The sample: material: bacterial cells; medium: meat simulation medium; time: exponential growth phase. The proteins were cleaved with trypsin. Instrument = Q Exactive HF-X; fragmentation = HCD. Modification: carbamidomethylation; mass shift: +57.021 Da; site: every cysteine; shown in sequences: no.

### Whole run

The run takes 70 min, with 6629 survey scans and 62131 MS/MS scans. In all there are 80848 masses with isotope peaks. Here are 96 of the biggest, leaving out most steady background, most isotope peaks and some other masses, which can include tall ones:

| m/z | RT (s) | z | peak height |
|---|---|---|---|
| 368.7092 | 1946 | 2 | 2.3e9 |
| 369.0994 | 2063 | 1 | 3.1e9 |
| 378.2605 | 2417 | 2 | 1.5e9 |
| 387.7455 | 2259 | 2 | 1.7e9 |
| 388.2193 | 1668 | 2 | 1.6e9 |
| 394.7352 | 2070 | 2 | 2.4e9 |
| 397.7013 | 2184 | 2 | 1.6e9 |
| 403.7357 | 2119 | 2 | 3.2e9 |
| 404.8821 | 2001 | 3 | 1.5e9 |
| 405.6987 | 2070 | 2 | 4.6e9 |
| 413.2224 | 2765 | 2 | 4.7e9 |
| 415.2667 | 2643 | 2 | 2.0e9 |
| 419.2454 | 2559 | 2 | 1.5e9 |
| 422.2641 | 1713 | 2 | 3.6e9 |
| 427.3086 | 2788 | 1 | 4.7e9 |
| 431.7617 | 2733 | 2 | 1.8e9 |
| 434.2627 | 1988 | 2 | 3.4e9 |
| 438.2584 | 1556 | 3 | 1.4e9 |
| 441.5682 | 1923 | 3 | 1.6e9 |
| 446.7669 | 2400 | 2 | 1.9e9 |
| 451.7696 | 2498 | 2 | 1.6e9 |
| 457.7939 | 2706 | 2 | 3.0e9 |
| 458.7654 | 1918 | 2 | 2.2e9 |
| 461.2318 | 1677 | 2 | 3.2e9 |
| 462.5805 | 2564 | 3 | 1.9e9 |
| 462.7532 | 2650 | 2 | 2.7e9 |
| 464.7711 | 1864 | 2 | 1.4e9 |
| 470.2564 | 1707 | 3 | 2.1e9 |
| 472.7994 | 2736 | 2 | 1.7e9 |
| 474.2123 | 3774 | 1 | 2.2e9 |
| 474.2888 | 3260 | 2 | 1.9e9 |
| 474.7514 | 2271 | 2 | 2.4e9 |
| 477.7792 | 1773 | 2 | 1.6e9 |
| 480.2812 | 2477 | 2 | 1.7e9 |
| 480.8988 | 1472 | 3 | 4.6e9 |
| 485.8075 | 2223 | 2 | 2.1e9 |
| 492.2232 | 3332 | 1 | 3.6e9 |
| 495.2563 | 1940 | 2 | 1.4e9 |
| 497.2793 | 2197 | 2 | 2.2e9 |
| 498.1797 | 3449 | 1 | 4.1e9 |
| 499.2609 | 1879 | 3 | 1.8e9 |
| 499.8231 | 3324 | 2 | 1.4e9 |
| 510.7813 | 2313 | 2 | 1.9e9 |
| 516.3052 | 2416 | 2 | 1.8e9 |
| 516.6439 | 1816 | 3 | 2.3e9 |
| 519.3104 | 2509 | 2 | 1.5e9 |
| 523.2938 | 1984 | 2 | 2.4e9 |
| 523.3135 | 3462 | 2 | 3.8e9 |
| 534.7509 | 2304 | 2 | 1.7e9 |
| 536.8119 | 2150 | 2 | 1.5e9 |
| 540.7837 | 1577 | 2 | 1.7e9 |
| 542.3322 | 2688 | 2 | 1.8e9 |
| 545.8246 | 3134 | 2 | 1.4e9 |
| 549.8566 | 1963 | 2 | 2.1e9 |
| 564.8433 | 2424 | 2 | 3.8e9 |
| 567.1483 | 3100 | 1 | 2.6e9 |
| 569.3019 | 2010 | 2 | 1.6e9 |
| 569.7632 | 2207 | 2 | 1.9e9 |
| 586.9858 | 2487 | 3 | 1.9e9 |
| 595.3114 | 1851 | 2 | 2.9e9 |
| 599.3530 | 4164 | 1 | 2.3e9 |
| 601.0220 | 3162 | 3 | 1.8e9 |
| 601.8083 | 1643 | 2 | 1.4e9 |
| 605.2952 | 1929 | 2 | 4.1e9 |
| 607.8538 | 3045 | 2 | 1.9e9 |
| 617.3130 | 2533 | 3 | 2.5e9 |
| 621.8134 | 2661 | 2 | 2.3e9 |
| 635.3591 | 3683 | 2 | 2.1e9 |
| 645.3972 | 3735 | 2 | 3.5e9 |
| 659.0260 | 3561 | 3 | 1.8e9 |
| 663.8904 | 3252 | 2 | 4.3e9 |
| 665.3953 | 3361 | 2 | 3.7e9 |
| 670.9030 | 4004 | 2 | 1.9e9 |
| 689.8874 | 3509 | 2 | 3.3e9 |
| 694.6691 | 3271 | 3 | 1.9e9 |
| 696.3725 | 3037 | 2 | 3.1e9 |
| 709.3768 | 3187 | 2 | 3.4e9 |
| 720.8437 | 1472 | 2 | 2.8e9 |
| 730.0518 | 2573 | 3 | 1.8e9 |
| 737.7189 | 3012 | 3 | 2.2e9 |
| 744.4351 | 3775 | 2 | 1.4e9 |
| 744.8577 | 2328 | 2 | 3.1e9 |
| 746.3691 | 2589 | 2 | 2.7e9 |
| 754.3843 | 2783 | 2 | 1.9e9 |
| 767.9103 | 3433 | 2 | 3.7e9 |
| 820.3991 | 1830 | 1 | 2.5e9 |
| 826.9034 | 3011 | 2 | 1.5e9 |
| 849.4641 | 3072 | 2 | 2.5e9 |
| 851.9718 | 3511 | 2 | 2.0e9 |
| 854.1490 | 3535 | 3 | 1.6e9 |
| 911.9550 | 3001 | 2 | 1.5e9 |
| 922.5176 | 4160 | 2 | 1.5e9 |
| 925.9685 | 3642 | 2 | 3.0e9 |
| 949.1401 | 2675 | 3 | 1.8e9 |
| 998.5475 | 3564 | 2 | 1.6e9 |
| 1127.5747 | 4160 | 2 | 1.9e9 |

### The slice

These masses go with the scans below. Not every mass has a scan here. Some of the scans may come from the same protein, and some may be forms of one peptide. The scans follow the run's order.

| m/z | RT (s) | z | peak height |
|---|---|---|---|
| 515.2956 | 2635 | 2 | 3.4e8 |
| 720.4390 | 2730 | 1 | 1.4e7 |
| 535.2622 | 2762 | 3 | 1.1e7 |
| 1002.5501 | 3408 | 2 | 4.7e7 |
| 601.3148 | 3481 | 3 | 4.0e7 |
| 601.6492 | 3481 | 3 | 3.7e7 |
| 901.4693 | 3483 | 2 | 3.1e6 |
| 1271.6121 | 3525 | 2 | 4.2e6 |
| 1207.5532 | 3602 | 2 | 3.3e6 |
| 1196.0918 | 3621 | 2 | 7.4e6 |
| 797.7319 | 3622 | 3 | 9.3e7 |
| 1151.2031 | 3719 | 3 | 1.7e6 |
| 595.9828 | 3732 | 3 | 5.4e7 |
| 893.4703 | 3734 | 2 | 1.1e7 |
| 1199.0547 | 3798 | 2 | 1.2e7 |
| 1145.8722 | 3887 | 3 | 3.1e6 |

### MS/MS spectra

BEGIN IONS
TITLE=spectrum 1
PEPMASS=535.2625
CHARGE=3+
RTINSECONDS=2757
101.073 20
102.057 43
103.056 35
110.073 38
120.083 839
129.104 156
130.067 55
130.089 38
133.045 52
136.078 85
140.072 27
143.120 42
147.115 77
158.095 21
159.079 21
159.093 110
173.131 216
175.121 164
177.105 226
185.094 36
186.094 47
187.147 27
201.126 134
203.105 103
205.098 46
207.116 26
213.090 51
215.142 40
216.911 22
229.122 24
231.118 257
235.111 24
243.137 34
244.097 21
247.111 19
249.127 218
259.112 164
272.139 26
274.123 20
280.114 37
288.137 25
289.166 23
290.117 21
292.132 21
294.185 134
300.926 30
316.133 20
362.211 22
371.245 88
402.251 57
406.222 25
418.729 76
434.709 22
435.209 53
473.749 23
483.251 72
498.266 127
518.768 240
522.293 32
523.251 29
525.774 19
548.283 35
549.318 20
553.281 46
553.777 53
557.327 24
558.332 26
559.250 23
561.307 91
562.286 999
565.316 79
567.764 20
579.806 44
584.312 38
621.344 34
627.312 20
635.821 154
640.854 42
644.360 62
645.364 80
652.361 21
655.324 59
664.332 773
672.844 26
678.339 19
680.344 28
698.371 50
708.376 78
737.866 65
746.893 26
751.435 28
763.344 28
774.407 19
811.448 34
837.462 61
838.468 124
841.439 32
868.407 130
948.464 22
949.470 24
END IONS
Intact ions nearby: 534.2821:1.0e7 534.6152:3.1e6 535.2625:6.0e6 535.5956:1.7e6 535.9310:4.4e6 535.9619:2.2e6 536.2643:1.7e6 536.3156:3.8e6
Annotation: 102.06 is a1 | 120.08 is imm(F) | 136.08 is imm(Y) | 158.10 is y1-NH3 | 159.08 is internal-SA | 175.12 is y1 | 177.11 is internal-FG-CO | 205.10 is internal-FG | 207.12 is internal-FS-CO | 235.11 is internal-FS | 249.13 is a2 | 259.11 is b2-H2O | 272.14 is y2-NH3 | 274.12 is internal-GFS-H2O | 289.17 is y2 | 292.13 is internal-GFS | 316.13 is b3-H2O | 402.25 is y3 | 418.73 is y6²⁺ | 483.25 is y7²⁺ | 518.77 is y8²⁺ | 553.28 is y9-H2O²⁺ | 553.78 is y9-NH3²⁺ | 562.29 is y9²⁺ | 565.32 is y4 | 627.31 is y10-NH3²⁺ | 635.82 is y10²⁺ | 655.32 is y11-H2O²⁺ | 664.33 is y11²⁺ | 680.34 is y5 | 737.87 is y12²⁺ | 948.46 is y7-NH3 | 949.47 is y7-NH3+i
Best hit: EFGFSAERDYLNR
Confidence: very high
From: Histidine--tRNA ligase (hisS, A0AAW9JWI3)

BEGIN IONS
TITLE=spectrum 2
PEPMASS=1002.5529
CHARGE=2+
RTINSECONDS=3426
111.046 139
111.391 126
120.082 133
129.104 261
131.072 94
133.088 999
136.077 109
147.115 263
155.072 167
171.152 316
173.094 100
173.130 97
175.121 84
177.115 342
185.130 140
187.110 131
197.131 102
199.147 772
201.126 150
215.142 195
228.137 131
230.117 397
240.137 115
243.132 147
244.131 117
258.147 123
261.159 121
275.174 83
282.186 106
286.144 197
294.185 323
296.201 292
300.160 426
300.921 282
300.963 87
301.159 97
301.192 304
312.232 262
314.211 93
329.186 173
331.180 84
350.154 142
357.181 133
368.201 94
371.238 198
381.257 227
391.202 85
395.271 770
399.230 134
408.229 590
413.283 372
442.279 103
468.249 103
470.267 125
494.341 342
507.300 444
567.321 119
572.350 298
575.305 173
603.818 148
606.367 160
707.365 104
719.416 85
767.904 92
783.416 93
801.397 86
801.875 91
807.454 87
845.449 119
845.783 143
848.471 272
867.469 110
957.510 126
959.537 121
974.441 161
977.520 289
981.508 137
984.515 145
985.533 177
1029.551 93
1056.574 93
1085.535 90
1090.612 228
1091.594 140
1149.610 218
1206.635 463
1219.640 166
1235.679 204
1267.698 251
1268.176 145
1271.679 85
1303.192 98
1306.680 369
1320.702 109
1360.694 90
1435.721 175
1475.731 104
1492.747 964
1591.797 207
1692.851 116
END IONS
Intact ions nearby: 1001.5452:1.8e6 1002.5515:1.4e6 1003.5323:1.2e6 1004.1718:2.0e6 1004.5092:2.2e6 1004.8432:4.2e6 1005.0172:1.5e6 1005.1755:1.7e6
Annotation: 120.08 is imm(F) | 129.10 is y1-H2O | 147.12 is y1 | 171.15 is a2 | 199.15 is b2 | 240.14 is internal-TVG-H2O | 258.15 is internal-TVG | 286.14 is internal-VGE | 294.19 is y2 | 296.20 is internal-VLT-H2O | 312.23 is b3 | 314.21 is internal-VLT | 357.18 is internal-LEN | 391.20 is y3-NH3 | 395.27 is b4-H2O | 408.23 is y3 | 413.28 is b4 | 494.34 is b5-H2O | 507.30 is y4 | 606.37 is y5 | 848.47 is y7 | 977.52 is y8 | 1090.61 is y9 | 1219.64 is y10 | 1306.68 is y11 | 1435.72 is y12 | 1475.73 is y13-NH3 | 1492.75 is y13 | 1591.80 is y14 | 1692.85 is y15
Best hit: VVLTVGESELENQVVNFK
Confidence: very high
From: Histidine--tRNA ligase (hisS, A0AAW9JWI3)

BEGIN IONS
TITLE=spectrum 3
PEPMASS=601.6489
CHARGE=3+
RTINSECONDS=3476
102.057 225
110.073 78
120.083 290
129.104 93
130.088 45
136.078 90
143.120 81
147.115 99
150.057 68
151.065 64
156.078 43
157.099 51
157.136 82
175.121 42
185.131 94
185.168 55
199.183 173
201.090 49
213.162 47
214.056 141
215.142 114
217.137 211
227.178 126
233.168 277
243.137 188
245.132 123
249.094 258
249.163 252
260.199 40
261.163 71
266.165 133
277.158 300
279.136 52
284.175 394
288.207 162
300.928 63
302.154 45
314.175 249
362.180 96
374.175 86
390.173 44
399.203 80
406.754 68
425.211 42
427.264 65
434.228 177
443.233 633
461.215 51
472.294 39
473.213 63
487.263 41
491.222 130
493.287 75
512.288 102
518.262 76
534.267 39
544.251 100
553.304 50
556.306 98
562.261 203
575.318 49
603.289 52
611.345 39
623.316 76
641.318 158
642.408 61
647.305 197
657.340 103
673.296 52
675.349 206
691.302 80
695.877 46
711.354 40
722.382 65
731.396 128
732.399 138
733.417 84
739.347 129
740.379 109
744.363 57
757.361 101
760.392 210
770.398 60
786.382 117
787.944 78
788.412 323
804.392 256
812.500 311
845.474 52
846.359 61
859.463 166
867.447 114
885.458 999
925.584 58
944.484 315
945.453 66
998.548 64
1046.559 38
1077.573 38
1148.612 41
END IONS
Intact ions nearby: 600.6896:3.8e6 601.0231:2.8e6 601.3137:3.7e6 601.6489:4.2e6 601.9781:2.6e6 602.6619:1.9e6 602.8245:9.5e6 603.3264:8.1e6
Annotation: 102.06 is imm(E) | 110.07 is imm(H) | 120.08 is imm(F) | 129.10 is y1-H2O | 130.09 is y1-NH3 | 147.12 is y1 | 249.09 is b2 | 266.17 is y2-H2O | 284.18 is y2 | 314.18 is internal-LEA | 362.18 is b3 | 374.18 is internal-PFE | 390.17 is internal-M[Oxidation]LE | 399.20 is y3 | 427.26 is internal-LEAL | 434.23 is y7-H2O²⁺ | 443.23 is y7²⁺ | 461.22 is internal-M[Oxidation]LEA | 473.21 is b4-H2O | 487.26 is internal-EIPF | 491.22 is b4 | 512.29 is y4 | 534.27 is a5 | 544.25 is b5-H2O | 562.26 is b5 | 611.35 is b6-CH4SO | 623.32 is y5-H2O | 657.34 is b6-H2O | 675.35 is b6 | 739.35 is internal-PFEIDH | 770.40 is y6-H2O | 786.38 is b7-H2O | 804.39 is b7 | 867.45 is y7-H2O | 885.46 is y7 | 998.55 is y8
Best hit: TM[Oxidation]LEALEIPFEIDHK isolated at M+1
Confidence: very high
From: Histidine--tRNA ligase (hisS, A0AAW9JWI3)

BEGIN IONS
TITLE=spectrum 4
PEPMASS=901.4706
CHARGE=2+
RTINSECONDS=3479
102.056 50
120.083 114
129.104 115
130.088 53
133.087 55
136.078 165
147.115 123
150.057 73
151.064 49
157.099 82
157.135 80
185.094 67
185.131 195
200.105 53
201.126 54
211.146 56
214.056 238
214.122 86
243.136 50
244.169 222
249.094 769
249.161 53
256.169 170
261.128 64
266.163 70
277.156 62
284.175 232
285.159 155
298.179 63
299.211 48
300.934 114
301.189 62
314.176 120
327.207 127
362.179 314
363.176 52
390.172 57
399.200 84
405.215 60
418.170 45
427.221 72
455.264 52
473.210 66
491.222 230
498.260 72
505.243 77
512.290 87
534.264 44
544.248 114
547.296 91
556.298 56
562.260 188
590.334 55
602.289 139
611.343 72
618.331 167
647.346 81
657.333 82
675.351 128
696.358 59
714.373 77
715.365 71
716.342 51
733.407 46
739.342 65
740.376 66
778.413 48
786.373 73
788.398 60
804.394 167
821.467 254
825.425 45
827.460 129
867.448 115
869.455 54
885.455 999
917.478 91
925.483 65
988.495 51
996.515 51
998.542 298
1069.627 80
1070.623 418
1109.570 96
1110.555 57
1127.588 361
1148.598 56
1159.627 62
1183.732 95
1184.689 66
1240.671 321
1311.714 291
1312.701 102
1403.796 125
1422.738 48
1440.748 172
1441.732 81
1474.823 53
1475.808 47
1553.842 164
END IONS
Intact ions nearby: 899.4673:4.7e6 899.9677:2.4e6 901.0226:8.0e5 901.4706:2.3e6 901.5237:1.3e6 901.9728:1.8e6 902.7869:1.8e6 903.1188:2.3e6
Annotation: 102.06 is imm(E) | 120.08 is imm(F) | 129.10 is y1-H2O | 130.09 is y1-NH3 | 147.12 is y1 | 157.14 is internal-AL-CO | 185.09 is b2-CH4SO | 185.13 is internal-AL | 211.15 is internal-IP | 243.14 is internal-LE | 249.09 is b2 | 261.13 is internal-M[Oxidation]L | 266.16 is y2-H2O | 284.18 is y2 | 298.18 is b3-CH4SO | 314.18 is internal-LEA | 362.18 is b3 | 390.17 is internal-M[Oxidation]LE | 399.20 is y3 | 427.22 is b4-CH4SO | 473.21 is b4-H2O | 491.22 is b4 | 498.26 is b5-CH4SO | 512.29 is y4 | 534.26 is a5 | 544.25 is b5-H2O | 562.26 is b5 | 602.29 is internal-PFEID | 611.34 is b6-CH4SO | 647.35 is y11-H2O²⁺ | 657.33 is b6-H2O | 675.35 is b6 | 786.37 is b7-H2O | 788.40 is y6 | 804.39 is b7 | 867.45 is y7-H2O | 885.46 is y7 | 917.48 is b8 | 996.52 is b9-H2O | 998.54 is y8 | 1109.57 is y9-H2O | 1110.56 is y9-NH3 | 1127.59 is y9 | 1240.67 is y10 | 1311.71 is y11 | 1422.74 is y12-H2O | 1440.75 is y12 | 1553.84 is y13
Best hit: TM[Oxidation]LEALEIPFEIDHK
Confidence: very high
From: Histidine--tRNA ligase (hisS, A0AAW9JWI3)

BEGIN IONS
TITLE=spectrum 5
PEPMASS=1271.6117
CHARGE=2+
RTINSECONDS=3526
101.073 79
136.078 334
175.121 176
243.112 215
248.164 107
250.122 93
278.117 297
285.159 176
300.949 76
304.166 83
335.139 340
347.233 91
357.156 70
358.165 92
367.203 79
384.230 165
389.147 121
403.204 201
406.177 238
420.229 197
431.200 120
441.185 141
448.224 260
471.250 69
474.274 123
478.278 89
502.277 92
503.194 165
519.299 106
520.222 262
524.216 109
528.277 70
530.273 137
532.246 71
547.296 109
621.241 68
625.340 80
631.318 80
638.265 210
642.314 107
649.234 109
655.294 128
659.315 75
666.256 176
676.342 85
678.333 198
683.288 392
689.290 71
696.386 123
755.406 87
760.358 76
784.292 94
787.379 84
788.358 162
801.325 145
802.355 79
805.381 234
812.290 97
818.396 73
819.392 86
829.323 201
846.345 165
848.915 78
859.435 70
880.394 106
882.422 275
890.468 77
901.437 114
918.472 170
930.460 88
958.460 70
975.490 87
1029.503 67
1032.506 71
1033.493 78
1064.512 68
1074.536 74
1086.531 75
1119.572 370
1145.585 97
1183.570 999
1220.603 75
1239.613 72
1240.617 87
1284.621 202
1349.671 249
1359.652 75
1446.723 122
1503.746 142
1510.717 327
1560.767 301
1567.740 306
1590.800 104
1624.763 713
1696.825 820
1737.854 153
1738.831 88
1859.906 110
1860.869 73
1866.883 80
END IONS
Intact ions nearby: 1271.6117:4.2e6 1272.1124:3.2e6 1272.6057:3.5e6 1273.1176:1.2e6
Annotation: 136.08 is imm(Y) | 175.12 is y1 | 250.12 is a2 | 278.12 is b2 | 285.16 is internal-NGL | 304.17 is y2 | 335.14 is b3 | 358.17 is internal-VEE | 384.23 is internal-NGLV | 403.20 is internal-TPGF | 420.23 is a4 | 431.20 is b4-NH3 | 448.22 is b4 | 471.25 is internal-LVEE | 474.27 is y4 | 519.30 is a5 | 530.27 is b5-NH3 | 547.30 is b5 | 659.32 is b6-NH3 | 676.34 is b6 | 678.33 is y6 | 787.38 is b7-H2O | 788.36 is b7-NH3 | 805.38 is b7 | 882.42 is y8 | 890.47 is a8 | 901.44 is b8-NH3 | 918.47 is b8 | 958.46 is b9-NH3 | 975.49 is b9 | 1029.50 is y9 | 1032.51 is b10 | 1119.57 is y11-CH4SO | 1183.57 is y11 | 1239.61 is precursor-CH4SO²⁺ | 1284.62 is y12 | 1359.65 is b13 | 1446.72 is y14-CH4SO | 1503.75 is y15-CH4SO | 1510.72 is y14 | 1560.77 is y16-CH4SO | 1567.74 is y15 | 1624.76 is y16 | 1737.85 is y17 | 1866.88 is y18
Best hit: YNGLVEEIGGPETPGFGFGM[Oxidation]GLER
Confidence: very high
From: Histidine--tRNA ligase (hisS, A0AAW9JWI3)
Further peaks fit a co-eluting peptide: YNQNYYPSYGFANTYAFMVTK (2+), giving 248.16 is y2 | 347.23 is y3 | 406.18 is b3 | 478.28 is y4 | 520.22 is b4 | 683.29 is b5 | 696.39 is y6 | 1074.54 is y9 | 1145.59 is y10 | 1349.67 is y12 | 1696.83 is y15

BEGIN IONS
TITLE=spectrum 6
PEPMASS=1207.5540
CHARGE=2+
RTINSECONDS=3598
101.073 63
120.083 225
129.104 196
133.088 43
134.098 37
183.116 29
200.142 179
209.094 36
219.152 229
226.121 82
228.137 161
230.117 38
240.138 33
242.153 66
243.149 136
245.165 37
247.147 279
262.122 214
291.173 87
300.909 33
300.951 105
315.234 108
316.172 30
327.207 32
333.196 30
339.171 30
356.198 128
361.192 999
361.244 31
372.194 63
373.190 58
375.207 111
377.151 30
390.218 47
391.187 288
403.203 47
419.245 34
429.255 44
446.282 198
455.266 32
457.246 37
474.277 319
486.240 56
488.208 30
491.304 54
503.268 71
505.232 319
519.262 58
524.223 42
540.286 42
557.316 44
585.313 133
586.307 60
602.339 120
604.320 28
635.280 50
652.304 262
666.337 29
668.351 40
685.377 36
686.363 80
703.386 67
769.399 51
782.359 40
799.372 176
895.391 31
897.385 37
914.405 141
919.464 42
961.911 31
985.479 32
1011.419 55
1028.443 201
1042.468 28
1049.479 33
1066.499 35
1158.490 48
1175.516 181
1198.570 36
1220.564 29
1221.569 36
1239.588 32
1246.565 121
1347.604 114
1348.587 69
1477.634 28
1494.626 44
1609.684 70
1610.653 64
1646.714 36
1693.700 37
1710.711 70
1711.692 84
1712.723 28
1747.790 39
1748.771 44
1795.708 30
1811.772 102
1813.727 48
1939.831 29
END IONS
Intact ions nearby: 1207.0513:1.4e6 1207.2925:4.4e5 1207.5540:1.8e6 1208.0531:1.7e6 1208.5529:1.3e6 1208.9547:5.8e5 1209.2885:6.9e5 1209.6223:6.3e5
Annotation: 101.07 is imm(Q) | 120.08 is imm(F) | 200.14 is internal-NL-CO | 219.15 is a2 | 228.14 is internal-NL | 230.12 is internal-QT | 242.15 is internal-LQ | 243.15 is internal-NK | 247.15 is b2 | 262.12 is internal-FN | 333.20 is a3 | 356.20 is internal-NLQ | 361.19 is b3 | 372.19 is internal-NKE | 375.21 is internal-FNL | 377.15 is internal-FND | 390.22 is internal-FNK | 391.19 is y3 | 446.28 is a4 | 457.25 is b4-NH3 | 474.28 is b4 | 488.21 is y4-NH3 | 503.27 is internal-FNLQ | 505.23 is y4 | 519.26 is internal-FNKE | 524.22 is internal-FNDF | 585.31 is b5-NH3 | 602.34 is b5 | 635.28 is y5-NH3 | 652.30 is y5 | 685.38 is b6-H2O | 686.36 is b6-NH3 | 703.39 is b6 | 799.37 is y6 | 897.39 is y15-H2O²⁺ | 914.41 is y7 | 919.46 is b8 | 961.91 is y16-NH3²⁺ | 1011.42 is y8-NH3 | 1028.44 is y8 | 1049.48 is b9-NH3 | 1066.50 is b9 | 1158.49 is y9-NH3 | 1175.52 is y9 | 1221.57 is b11-NH3 | 1246.57 is y10 | 1347.60 is y11 | 1646.71 is y14-CH4SO | 1693.70 is y14-NH3 | 1710.71 is y14 | 1811.77 is y15 | 1939.83 is y16
Best hit: VFNLQTTDM[Oxidation]TAFNDFFNKED isolated at M+1
Confidence: very high
From: Histidine--tRNA ligase (hisS, A0AAW9JWI3)

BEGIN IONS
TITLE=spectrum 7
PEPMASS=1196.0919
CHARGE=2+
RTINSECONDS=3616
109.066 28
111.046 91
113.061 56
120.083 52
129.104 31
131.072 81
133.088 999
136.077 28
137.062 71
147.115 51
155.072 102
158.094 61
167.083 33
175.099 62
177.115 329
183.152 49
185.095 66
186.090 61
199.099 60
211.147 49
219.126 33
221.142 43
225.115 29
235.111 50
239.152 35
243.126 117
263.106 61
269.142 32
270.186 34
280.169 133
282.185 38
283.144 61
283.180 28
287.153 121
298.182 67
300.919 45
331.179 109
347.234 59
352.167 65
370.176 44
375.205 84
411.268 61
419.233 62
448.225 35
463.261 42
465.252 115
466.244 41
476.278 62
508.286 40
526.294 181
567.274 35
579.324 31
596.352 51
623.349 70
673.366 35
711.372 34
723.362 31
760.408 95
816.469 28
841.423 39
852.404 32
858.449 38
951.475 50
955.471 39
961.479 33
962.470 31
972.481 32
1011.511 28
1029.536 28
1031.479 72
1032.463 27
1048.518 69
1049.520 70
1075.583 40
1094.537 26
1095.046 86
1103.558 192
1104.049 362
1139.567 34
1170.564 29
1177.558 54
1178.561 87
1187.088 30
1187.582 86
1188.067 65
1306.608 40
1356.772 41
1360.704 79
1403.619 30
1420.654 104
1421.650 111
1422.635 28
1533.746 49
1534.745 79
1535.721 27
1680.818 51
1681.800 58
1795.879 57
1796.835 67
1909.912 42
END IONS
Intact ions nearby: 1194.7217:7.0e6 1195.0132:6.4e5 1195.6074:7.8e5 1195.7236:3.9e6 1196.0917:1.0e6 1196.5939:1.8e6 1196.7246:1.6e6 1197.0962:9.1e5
Annotation: 120.08 is imm(F) | 129.10 is y1-H2O | 147.12 is y1 | 158.09 is a2 | 186.09 is b2 | 280.17 is internal-PSI-H2O | 283.14 is b3 | 298.18 is internal-PSI | 347.23 is y3 | 352.17 is b4-H2O | 370.18 is b4 | 375.21 is internal-FLN | 411.27 is internal-PSIL | 465.25 is b5-H2O | 476.28 is y4 | 526.29 is internal-PSILD | 579.32 is b6-NH3 | 596.35 is b6 | 623.35 is y5 | 673.37 is internal-PSILDF | 711.37 is b7 | 760.41 is y6 | 841.42 is b8-NH3 | 858.45 is b8 | 961.48 is y8 | 1011.51 is y17²⁺ | 1048.52 is y9 | 1049.52 is y9+i | 1094.54 is y19-H2O²⁺ | 1095.05 is y19-NH3²⁺ | 1103.56 is y19²⁺ | 1177.56 is y10 | 1187.09 is precursor-H2O²⁺ | 1187.58 is precursor-NH3²⁺ | 1306.61 is y11 | 1403.62 is y12-NH3 | 1420.65 is y12 | 1421.65 is y12+i | 1533.75 is y13 | 1534.75 is y13+i | 1680.82 is y14
Best hit: NAPSILDFLNEESSNHFETVK
Confidence: very high
From: Histidine--tRNA ligase (hisS, A0AAW9JWI3)

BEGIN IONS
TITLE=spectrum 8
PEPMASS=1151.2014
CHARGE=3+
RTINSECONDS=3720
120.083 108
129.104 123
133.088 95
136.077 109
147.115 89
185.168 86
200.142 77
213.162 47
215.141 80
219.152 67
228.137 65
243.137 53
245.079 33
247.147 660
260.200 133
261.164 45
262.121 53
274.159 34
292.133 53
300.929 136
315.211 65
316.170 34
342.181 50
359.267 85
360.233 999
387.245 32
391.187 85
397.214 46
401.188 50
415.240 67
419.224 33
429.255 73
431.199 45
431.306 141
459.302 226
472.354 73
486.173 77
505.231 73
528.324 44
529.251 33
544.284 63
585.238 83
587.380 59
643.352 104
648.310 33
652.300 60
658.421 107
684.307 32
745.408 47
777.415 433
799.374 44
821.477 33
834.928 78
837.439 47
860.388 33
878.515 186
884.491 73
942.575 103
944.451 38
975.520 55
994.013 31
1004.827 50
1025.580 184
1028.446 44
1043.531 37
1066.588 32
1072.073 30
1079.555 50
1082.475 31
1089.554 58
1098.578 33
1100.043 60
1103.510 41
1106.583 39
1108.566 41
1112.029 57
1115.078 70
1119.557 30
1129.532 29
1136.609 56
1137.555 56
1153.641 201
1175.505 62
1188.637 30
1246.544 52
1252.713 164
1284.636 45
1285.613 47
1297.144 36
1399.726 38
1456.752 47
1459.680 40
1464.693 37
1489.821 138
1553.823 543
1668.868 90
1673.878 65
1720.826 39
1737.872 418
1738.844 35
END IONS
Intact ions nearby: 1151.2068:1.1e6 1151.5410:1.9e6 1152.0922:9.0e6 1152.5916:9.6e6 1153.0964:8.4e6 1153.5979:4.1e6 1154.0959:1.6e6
Annotation: 120.08 is imm(F) | 136.08 is imm(Y) | 215.14 is a2 | 243.14 is b2 | 245.08 is y2-H2O | 391.19 is y3 | 505.23 is y4 | 648.31 is b5 | 652.30 is y5 | 799.37 is y6 | 1028.45 is y8 | 1103.51 is b18²⁺ | 1119.56 is b9-H2O | 1137.56 is b9 | 1175.51 is y9 | 1246.54 is y10 | 1284.64 is b10 | 1459.68 is y24²⁺
Best hit: EIYQNFDKVFN[Deamidated]LQTTDM[Oxidation]TAFNDFFNKED
Confidence: low
Could also be: EIYQNFDKVFNLQ[Deamidated]TTDM[Oxidation]TAFNDFFNKED (very low); EIYQNFDKVFNLQTTDM[Oxidation]TAFNDFFNKED isolated at M+1 (very low)
Either deamidation, or the instrument picked a heavier isotope.
From: Histidine--tRNA ligase (hisS, A0AAW9JWI3)

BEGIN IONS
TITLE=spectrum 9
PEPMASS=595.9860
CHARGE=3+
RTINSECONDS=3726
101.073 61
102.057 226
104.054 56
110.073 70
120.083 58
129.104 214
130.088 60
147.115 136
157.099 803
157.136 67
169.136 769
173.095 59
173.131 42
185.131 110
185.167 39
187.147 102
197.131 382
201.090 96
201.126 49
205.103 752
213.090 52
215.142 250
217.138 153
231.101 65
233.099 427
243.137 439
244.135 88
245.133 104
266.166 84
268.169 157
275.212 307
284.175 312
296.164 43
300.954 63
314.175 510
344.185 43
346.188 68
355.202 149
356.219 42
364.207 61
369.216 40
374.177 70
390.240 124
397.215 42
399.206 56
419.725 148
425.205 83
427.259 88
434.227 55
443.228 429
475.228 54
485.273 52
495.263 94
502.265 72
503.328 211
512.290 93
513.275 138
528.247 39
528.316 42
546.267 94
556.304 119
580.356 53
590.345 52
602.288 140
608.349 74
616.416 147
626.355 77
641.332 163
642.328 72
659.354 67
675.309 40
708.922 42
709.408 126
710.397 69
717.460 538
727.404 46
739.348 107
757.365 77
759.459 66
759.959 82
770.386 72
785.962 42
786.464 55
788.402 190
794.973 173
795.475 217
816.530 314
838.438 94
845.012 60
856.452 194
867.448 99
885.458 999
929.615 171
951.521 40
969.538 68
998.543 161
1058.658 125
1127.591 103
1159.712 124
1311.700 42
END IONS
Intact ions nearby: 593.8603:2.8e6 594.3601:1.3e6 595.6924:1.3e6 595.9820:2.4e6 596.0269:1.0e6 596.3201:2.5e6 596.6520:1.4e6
Against scan 4, this peptide measures about 15.99 Da lighter. Recurring here: that scan's y2, y3, y4, y6, y7, y8, y9 and y11. Moved by the same mass: that scan's b2 to 233.10, b3 to 346.19, b4 to 475.23, b5 to 546.27, b6 to 659.35.
Annotation: 102.06 is imm(E) | 104.05 is imm(M) | 110.07 is imm(H) | 120.08 is imm(F) | 129.10 is y1-H2O | 130.09 is y1-NH3 | 147.12 is y1 | 205.10 is a2 | 233.10 is b2 | 266.17 is y2-H2O | 284.18 is y2 | 296.16 is internal-LEA-H2O | 314.18 is internal-LEA | 346.19 is b3 | 374.18 is internal-MLE | 399.21 is y3 | 427.26 is internal-LEAL | 434.23 is y7-H2O²⁺ | 443.23 is y7²⁺ | 475.23 is b4 | 495.26 is y4-NH3 | 512.29 is y4 | 546.27 is b5 | 602.29 is internal-PFEID | 641.33 is y5 | 659.35 is b6 | 739.35 is internal-PFEIDH | 770.39 is b7-H2O | 788.40 is y6 | 867.45 is y7-H2O | 885.46 is y7 | 998.54 is y8 | 1127.59 is y9 | 1311.70 is y11
Best hit: TMLEALEIPFEIDHK
Confidence: very high
From: Histidine--tRNA ligase (hisS, A0AAW9JWI3)

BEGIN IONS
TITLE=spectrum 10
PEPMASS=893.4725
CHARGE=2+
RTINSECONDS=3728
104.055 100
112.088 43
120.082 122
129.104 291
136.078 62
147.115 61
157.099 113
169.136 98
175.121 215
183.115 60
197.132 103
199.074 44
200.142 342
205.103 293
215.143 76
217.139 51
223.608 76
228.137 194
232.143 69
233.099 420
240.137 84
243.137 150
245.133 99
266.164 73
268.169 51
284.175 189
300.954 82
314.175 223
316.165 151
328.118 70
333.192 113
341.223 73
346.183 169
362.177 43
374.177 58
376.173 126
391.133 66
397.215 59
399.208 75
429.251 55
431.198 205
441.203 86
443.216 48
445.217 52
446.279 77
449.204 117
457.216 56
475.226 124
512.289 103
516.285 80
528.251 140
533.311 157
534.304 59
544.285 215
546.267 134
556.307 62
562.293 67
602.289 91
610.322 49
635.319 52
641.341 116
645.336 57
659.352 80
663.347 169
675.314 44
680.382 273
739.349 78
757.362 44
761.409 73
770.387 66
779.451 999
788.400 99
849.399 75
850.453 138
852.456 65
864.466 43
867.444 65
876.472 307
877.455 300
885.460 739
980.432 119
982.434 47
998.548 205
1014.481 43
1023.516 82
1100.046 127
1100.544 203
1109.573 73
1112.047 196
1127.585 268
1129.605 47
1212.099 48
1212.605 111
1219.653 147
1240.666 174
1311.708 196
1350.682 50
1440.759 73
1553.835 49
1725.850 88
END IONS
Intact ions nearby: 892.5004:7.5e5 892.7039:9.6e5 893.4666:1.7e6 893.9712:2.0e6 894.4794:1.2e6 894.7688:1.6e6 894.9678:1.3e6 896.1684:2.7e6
The same neutral mass as scan 9, in a different charge state and at about the same time. Shared peaks include scan 9's y1, y2, y3, y4, y7, y8, y9 and y11.
Annotation: 104.06 is imm(M) | 120.08 is imm(F) | 129.10 is y1-H2O | 147.12 is y1 | 205.10 is a2 | 233.10 is b2 | 266.16 is y2-H2O | 284.18 is y2 | 314.18 is internal-LEA | 346.18 is b3 | 374.18 is internal-MLE | 399.21 is y3 | 443.22 is internal-EALE | 445.22 is internal-MLEA | 457.22 is b4-H2O | 475.23 is b4 | 512.29 is y4 | 528.25 is b5-H2O | 546.27 is b5 | 602.29 is internal-PFEID | 641.34 is b6-H2O | 659.35 is b6 | 739.35 is internal-PFEIDH | 770.39 is b7-H2O | 788.40 is b7 | 867.44 is y7-H2O | 885.46 is y7 | 998.55 is y8 | 1109.57 is y9-H2O | 1127.59 is y9 | 1240.67 is y10 | 1311.71 is y11 | 1440.76 is y12 | 1553.84 is y13
Best hit: TMLEALEIPFEIDHK
Confidence: very high
From: Histidine--tRNA ligase (hisS, A0AAW9JWI3)

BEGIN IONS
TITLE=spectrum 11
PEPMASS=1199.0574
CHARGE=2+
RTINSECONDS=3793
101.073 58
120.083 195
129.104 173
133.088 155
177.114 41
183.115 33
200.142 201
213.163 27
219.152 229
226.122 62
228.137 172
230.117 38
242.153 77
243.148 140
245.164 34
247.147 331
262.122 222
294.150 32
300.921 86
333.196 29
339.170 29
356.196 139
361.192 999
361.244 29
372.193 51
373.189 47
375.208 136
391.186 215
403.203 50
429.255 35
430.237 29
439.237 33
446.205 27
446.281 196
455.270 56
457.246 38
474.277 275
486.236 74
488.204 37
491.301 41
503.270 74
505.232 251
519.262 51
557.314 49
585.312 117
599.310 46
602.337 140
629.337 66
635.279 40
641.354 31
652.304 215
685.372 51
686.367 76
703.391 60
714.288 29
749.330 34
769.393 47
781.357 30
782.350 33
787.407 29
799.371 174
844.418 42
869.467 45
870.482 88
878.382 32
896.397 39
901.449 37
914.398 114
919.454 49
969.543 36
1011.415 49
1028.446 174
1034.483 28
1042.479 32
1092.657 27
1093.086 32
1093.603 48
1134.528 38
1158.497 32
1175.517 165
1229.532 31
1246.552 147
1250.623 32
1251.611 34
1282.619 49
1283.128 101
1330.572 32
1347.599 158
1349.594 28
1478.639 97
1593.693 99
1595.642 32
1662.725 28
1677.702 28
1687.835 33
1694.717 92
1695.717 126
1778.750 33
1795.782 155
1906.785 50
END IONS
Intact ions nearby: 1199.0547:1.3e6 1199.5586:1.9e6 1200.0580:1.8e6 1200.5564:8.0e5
Annotation: 101.07 is imm(Q) | 120.08 is imm(F) | 200.14 is internal-NL-CO | 219.15 is a2 | 228.14 is internal-NL | 230.12 is internal-QT | 242.15 is internal-LQ | 243.15 is internal-NK | 247.15 is b2 | 262.12 is internal-FN | 333.20 is a3 | 356.20 is internal-NLQ | 361.19 is b3 | 372.19 is internal-NKE | 375.21 is internal-FNL | 391.19 is y3 | 446.28 is a4 | 457.25 is b4-NH3 | 474.28 is b4 | 488.20 is y4-NH3 | 503.27 is internal-FNLQ | 505.23 is y4 | 519.26 is internal-FNKE | 585.31 is b5-NH3 | 602.34 is b5 | 635.28 is y5-NH3 | 652.30 is y5 | 685.37 is b6-H2O | 686.37 is b6-NH3 | 703.39 is b6 | 781.36 is y6-H2O | 782.35 is y6-NH3 | 787.41 is b7-NH3 | 799.37 is y6 | 896.40 is y7-H2O | 901.45 is b8-H2O | 914.40 is y7 | 919.45 is b8 | 1011.42 is y8-NH3 | 1028.45 is y8 | 1134.53 is b10-NH3 | 1158.50 is y9-NH3 | 1175.52 is y9 | 1229.53 is y10-NH3 | 1246.55 is y10 | 1330.57 is y11-NH3 | 1347.60 is y11 | 1478.64 is y12 | 1677.70 is y14-NH3 | 1694.72 is y14 | 1695.72 is y14+i | 1778.75 is y15-NH3 | 1795.78 is y15 | 1906.79 is y16-NH3
Best hit: VFNLQTTDMTAFNDFFNKED
Confidence: very high
From: Histidine--tRNA ligase (hisS, A0AAW9JWI3)

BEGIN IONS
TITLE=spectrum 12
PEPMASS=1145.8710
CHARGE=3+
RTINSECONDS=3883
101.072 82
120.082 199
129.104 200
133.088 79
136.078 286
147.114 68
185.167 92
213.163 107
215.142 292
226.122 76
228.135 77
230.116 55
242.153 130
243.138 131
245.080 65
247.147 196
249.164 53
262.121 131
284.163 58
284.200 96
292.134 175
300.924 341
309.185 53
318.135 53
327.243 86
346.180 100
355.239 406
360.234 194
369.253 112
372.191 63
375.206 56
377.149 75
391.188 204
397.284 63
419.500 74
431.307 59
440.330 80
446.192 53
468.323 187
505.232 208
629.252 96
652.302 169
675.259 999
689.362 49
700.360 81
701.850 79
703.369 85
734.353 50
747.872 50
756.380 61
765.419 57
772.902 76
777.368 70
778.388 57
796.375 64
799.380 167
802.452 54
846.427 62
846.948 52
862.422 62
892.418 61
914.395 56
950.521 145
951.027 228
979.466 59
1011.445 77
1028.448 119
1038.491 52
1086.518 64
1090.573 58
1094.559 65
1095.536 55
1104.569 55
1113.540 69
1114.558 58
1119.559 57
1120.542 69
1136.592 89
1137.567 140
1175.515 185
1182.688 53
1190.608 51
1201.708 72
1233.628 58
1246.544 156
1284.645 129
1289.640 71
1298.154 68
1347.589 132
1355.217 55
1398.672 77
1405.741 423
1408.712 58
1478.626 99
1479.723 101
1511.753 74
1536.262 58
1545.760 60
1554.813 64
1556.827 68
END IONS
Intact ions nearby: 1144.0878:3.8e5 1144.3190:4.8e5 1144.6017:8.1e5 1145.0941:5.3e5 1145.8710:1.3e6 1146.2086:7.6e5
Annotation: 101.07 is imm(Q) | 120.08 is imm(F) | 136.08 is imm(Y) | 215.14 is a2 | 243.14 is b2 | 245.08 is y2-H2O | 318.14 is y5-NH3²⁺ | 372.19 is internal-NKE | 375.21 is internal-FNL | 377.15 is internal-NFD | 391.19 is y3 | 446.19 is internal-QTTD | 505.23 is y4 | 652.30 is y5 | 747.87 is b12-NH3²⁺ | 756.38 is b12²⁺ | 777.37 is b6-H2O | 799.38 is y6 | 862.42 is b14-NH3²⁺ | 914.40 is y7 | 1028.45 is y8 | 1038.49 is b8 | 1086.52 is b18-NH3²⁺ | 1119.56 is b9-H2O | 1120.54 is b9-NH3 | 1137.57 is b9 | 1175.52 is y9 | 1246.54 is y10 | 1284.65 is b10 | 1347.59 is y11 | 1398.67 is b11 | 1478.63 is y12 | 1511.75 is b12
Best hit: EIYQNFDKVFNLQTTDMTAFNDFFNKED isolated at M+1
Confidence: high
Could also be: EIYQNFDKVFNLQ[Deamidated]TTDMTAFNDFFNKED (very low)
Either deamidation, or the instrument picked a heavier isotope.
From: Histidine--tRNA ligase (hisS, A0AAW9JWI3)

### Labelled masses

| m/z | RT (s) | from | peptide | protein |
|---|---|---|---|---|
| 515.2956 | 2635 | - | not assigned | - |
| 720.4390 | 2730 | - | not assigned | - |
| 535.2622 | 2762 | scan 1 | EFGFSAERDYLNR | hisS |
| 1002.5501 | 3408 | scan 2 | VVLTVGESELENQVVNFK | hisS |
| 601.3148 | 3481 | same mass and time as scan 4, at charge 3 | TM[Oxidation]LEALEIPFEIDHK | hisS |
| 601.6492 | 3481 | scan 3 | TM[Oxidation]LEALEIPFEIDHK isolated at M+1 | hisS |
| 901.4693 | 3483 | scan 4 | TM[Oxidation]LEALEIPFEIDHK | hisS |
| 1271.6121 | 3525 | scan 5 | YNGLVEEIGGPETPGFGFGM[Oxidation]GLER | hisS |
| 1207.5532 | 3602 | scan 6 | VFNLQTTDM[Oxidation]TAFNDFFNKED isolated at M+1 | hisS |
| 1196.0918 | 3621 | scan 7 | NAPSILDFLNEESSNHFETVK | hisS |
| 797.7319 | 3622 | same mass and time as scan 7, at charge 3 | NAPSILDFLNEESSNHFETVK | hisS |
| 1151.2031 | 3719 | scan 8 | EIYQNFDKVFN[Deamidated]LQTTDM[Oxidation]TAFNDFFNKED (uncertain) | hisS |
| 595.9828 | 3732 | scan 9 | TMLEALEIPFEIDHK | hisS |
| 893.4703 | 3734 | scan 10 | TMLEALEIPFEIDHK | hisS |
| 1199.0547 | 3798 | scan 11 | VFNLQTTDMTAFNDFFNKED | hisS |
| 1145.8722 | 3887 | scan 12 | EIYQNFDKVFNLQTTDMTAFNDFFNKED isolated at M+1 | hisS |

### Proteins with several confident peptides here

- Scans 1, 2, 3, 4, 5, 6, 7, 8, 9, 10, 11 and 12: 7 peptides of Histidine--tRNA ligase (hisS, A0AAW9JWI3). These scans cover residues 221-256, 290-313, 355-367, 383-400 and 414-441 of its 441 residues.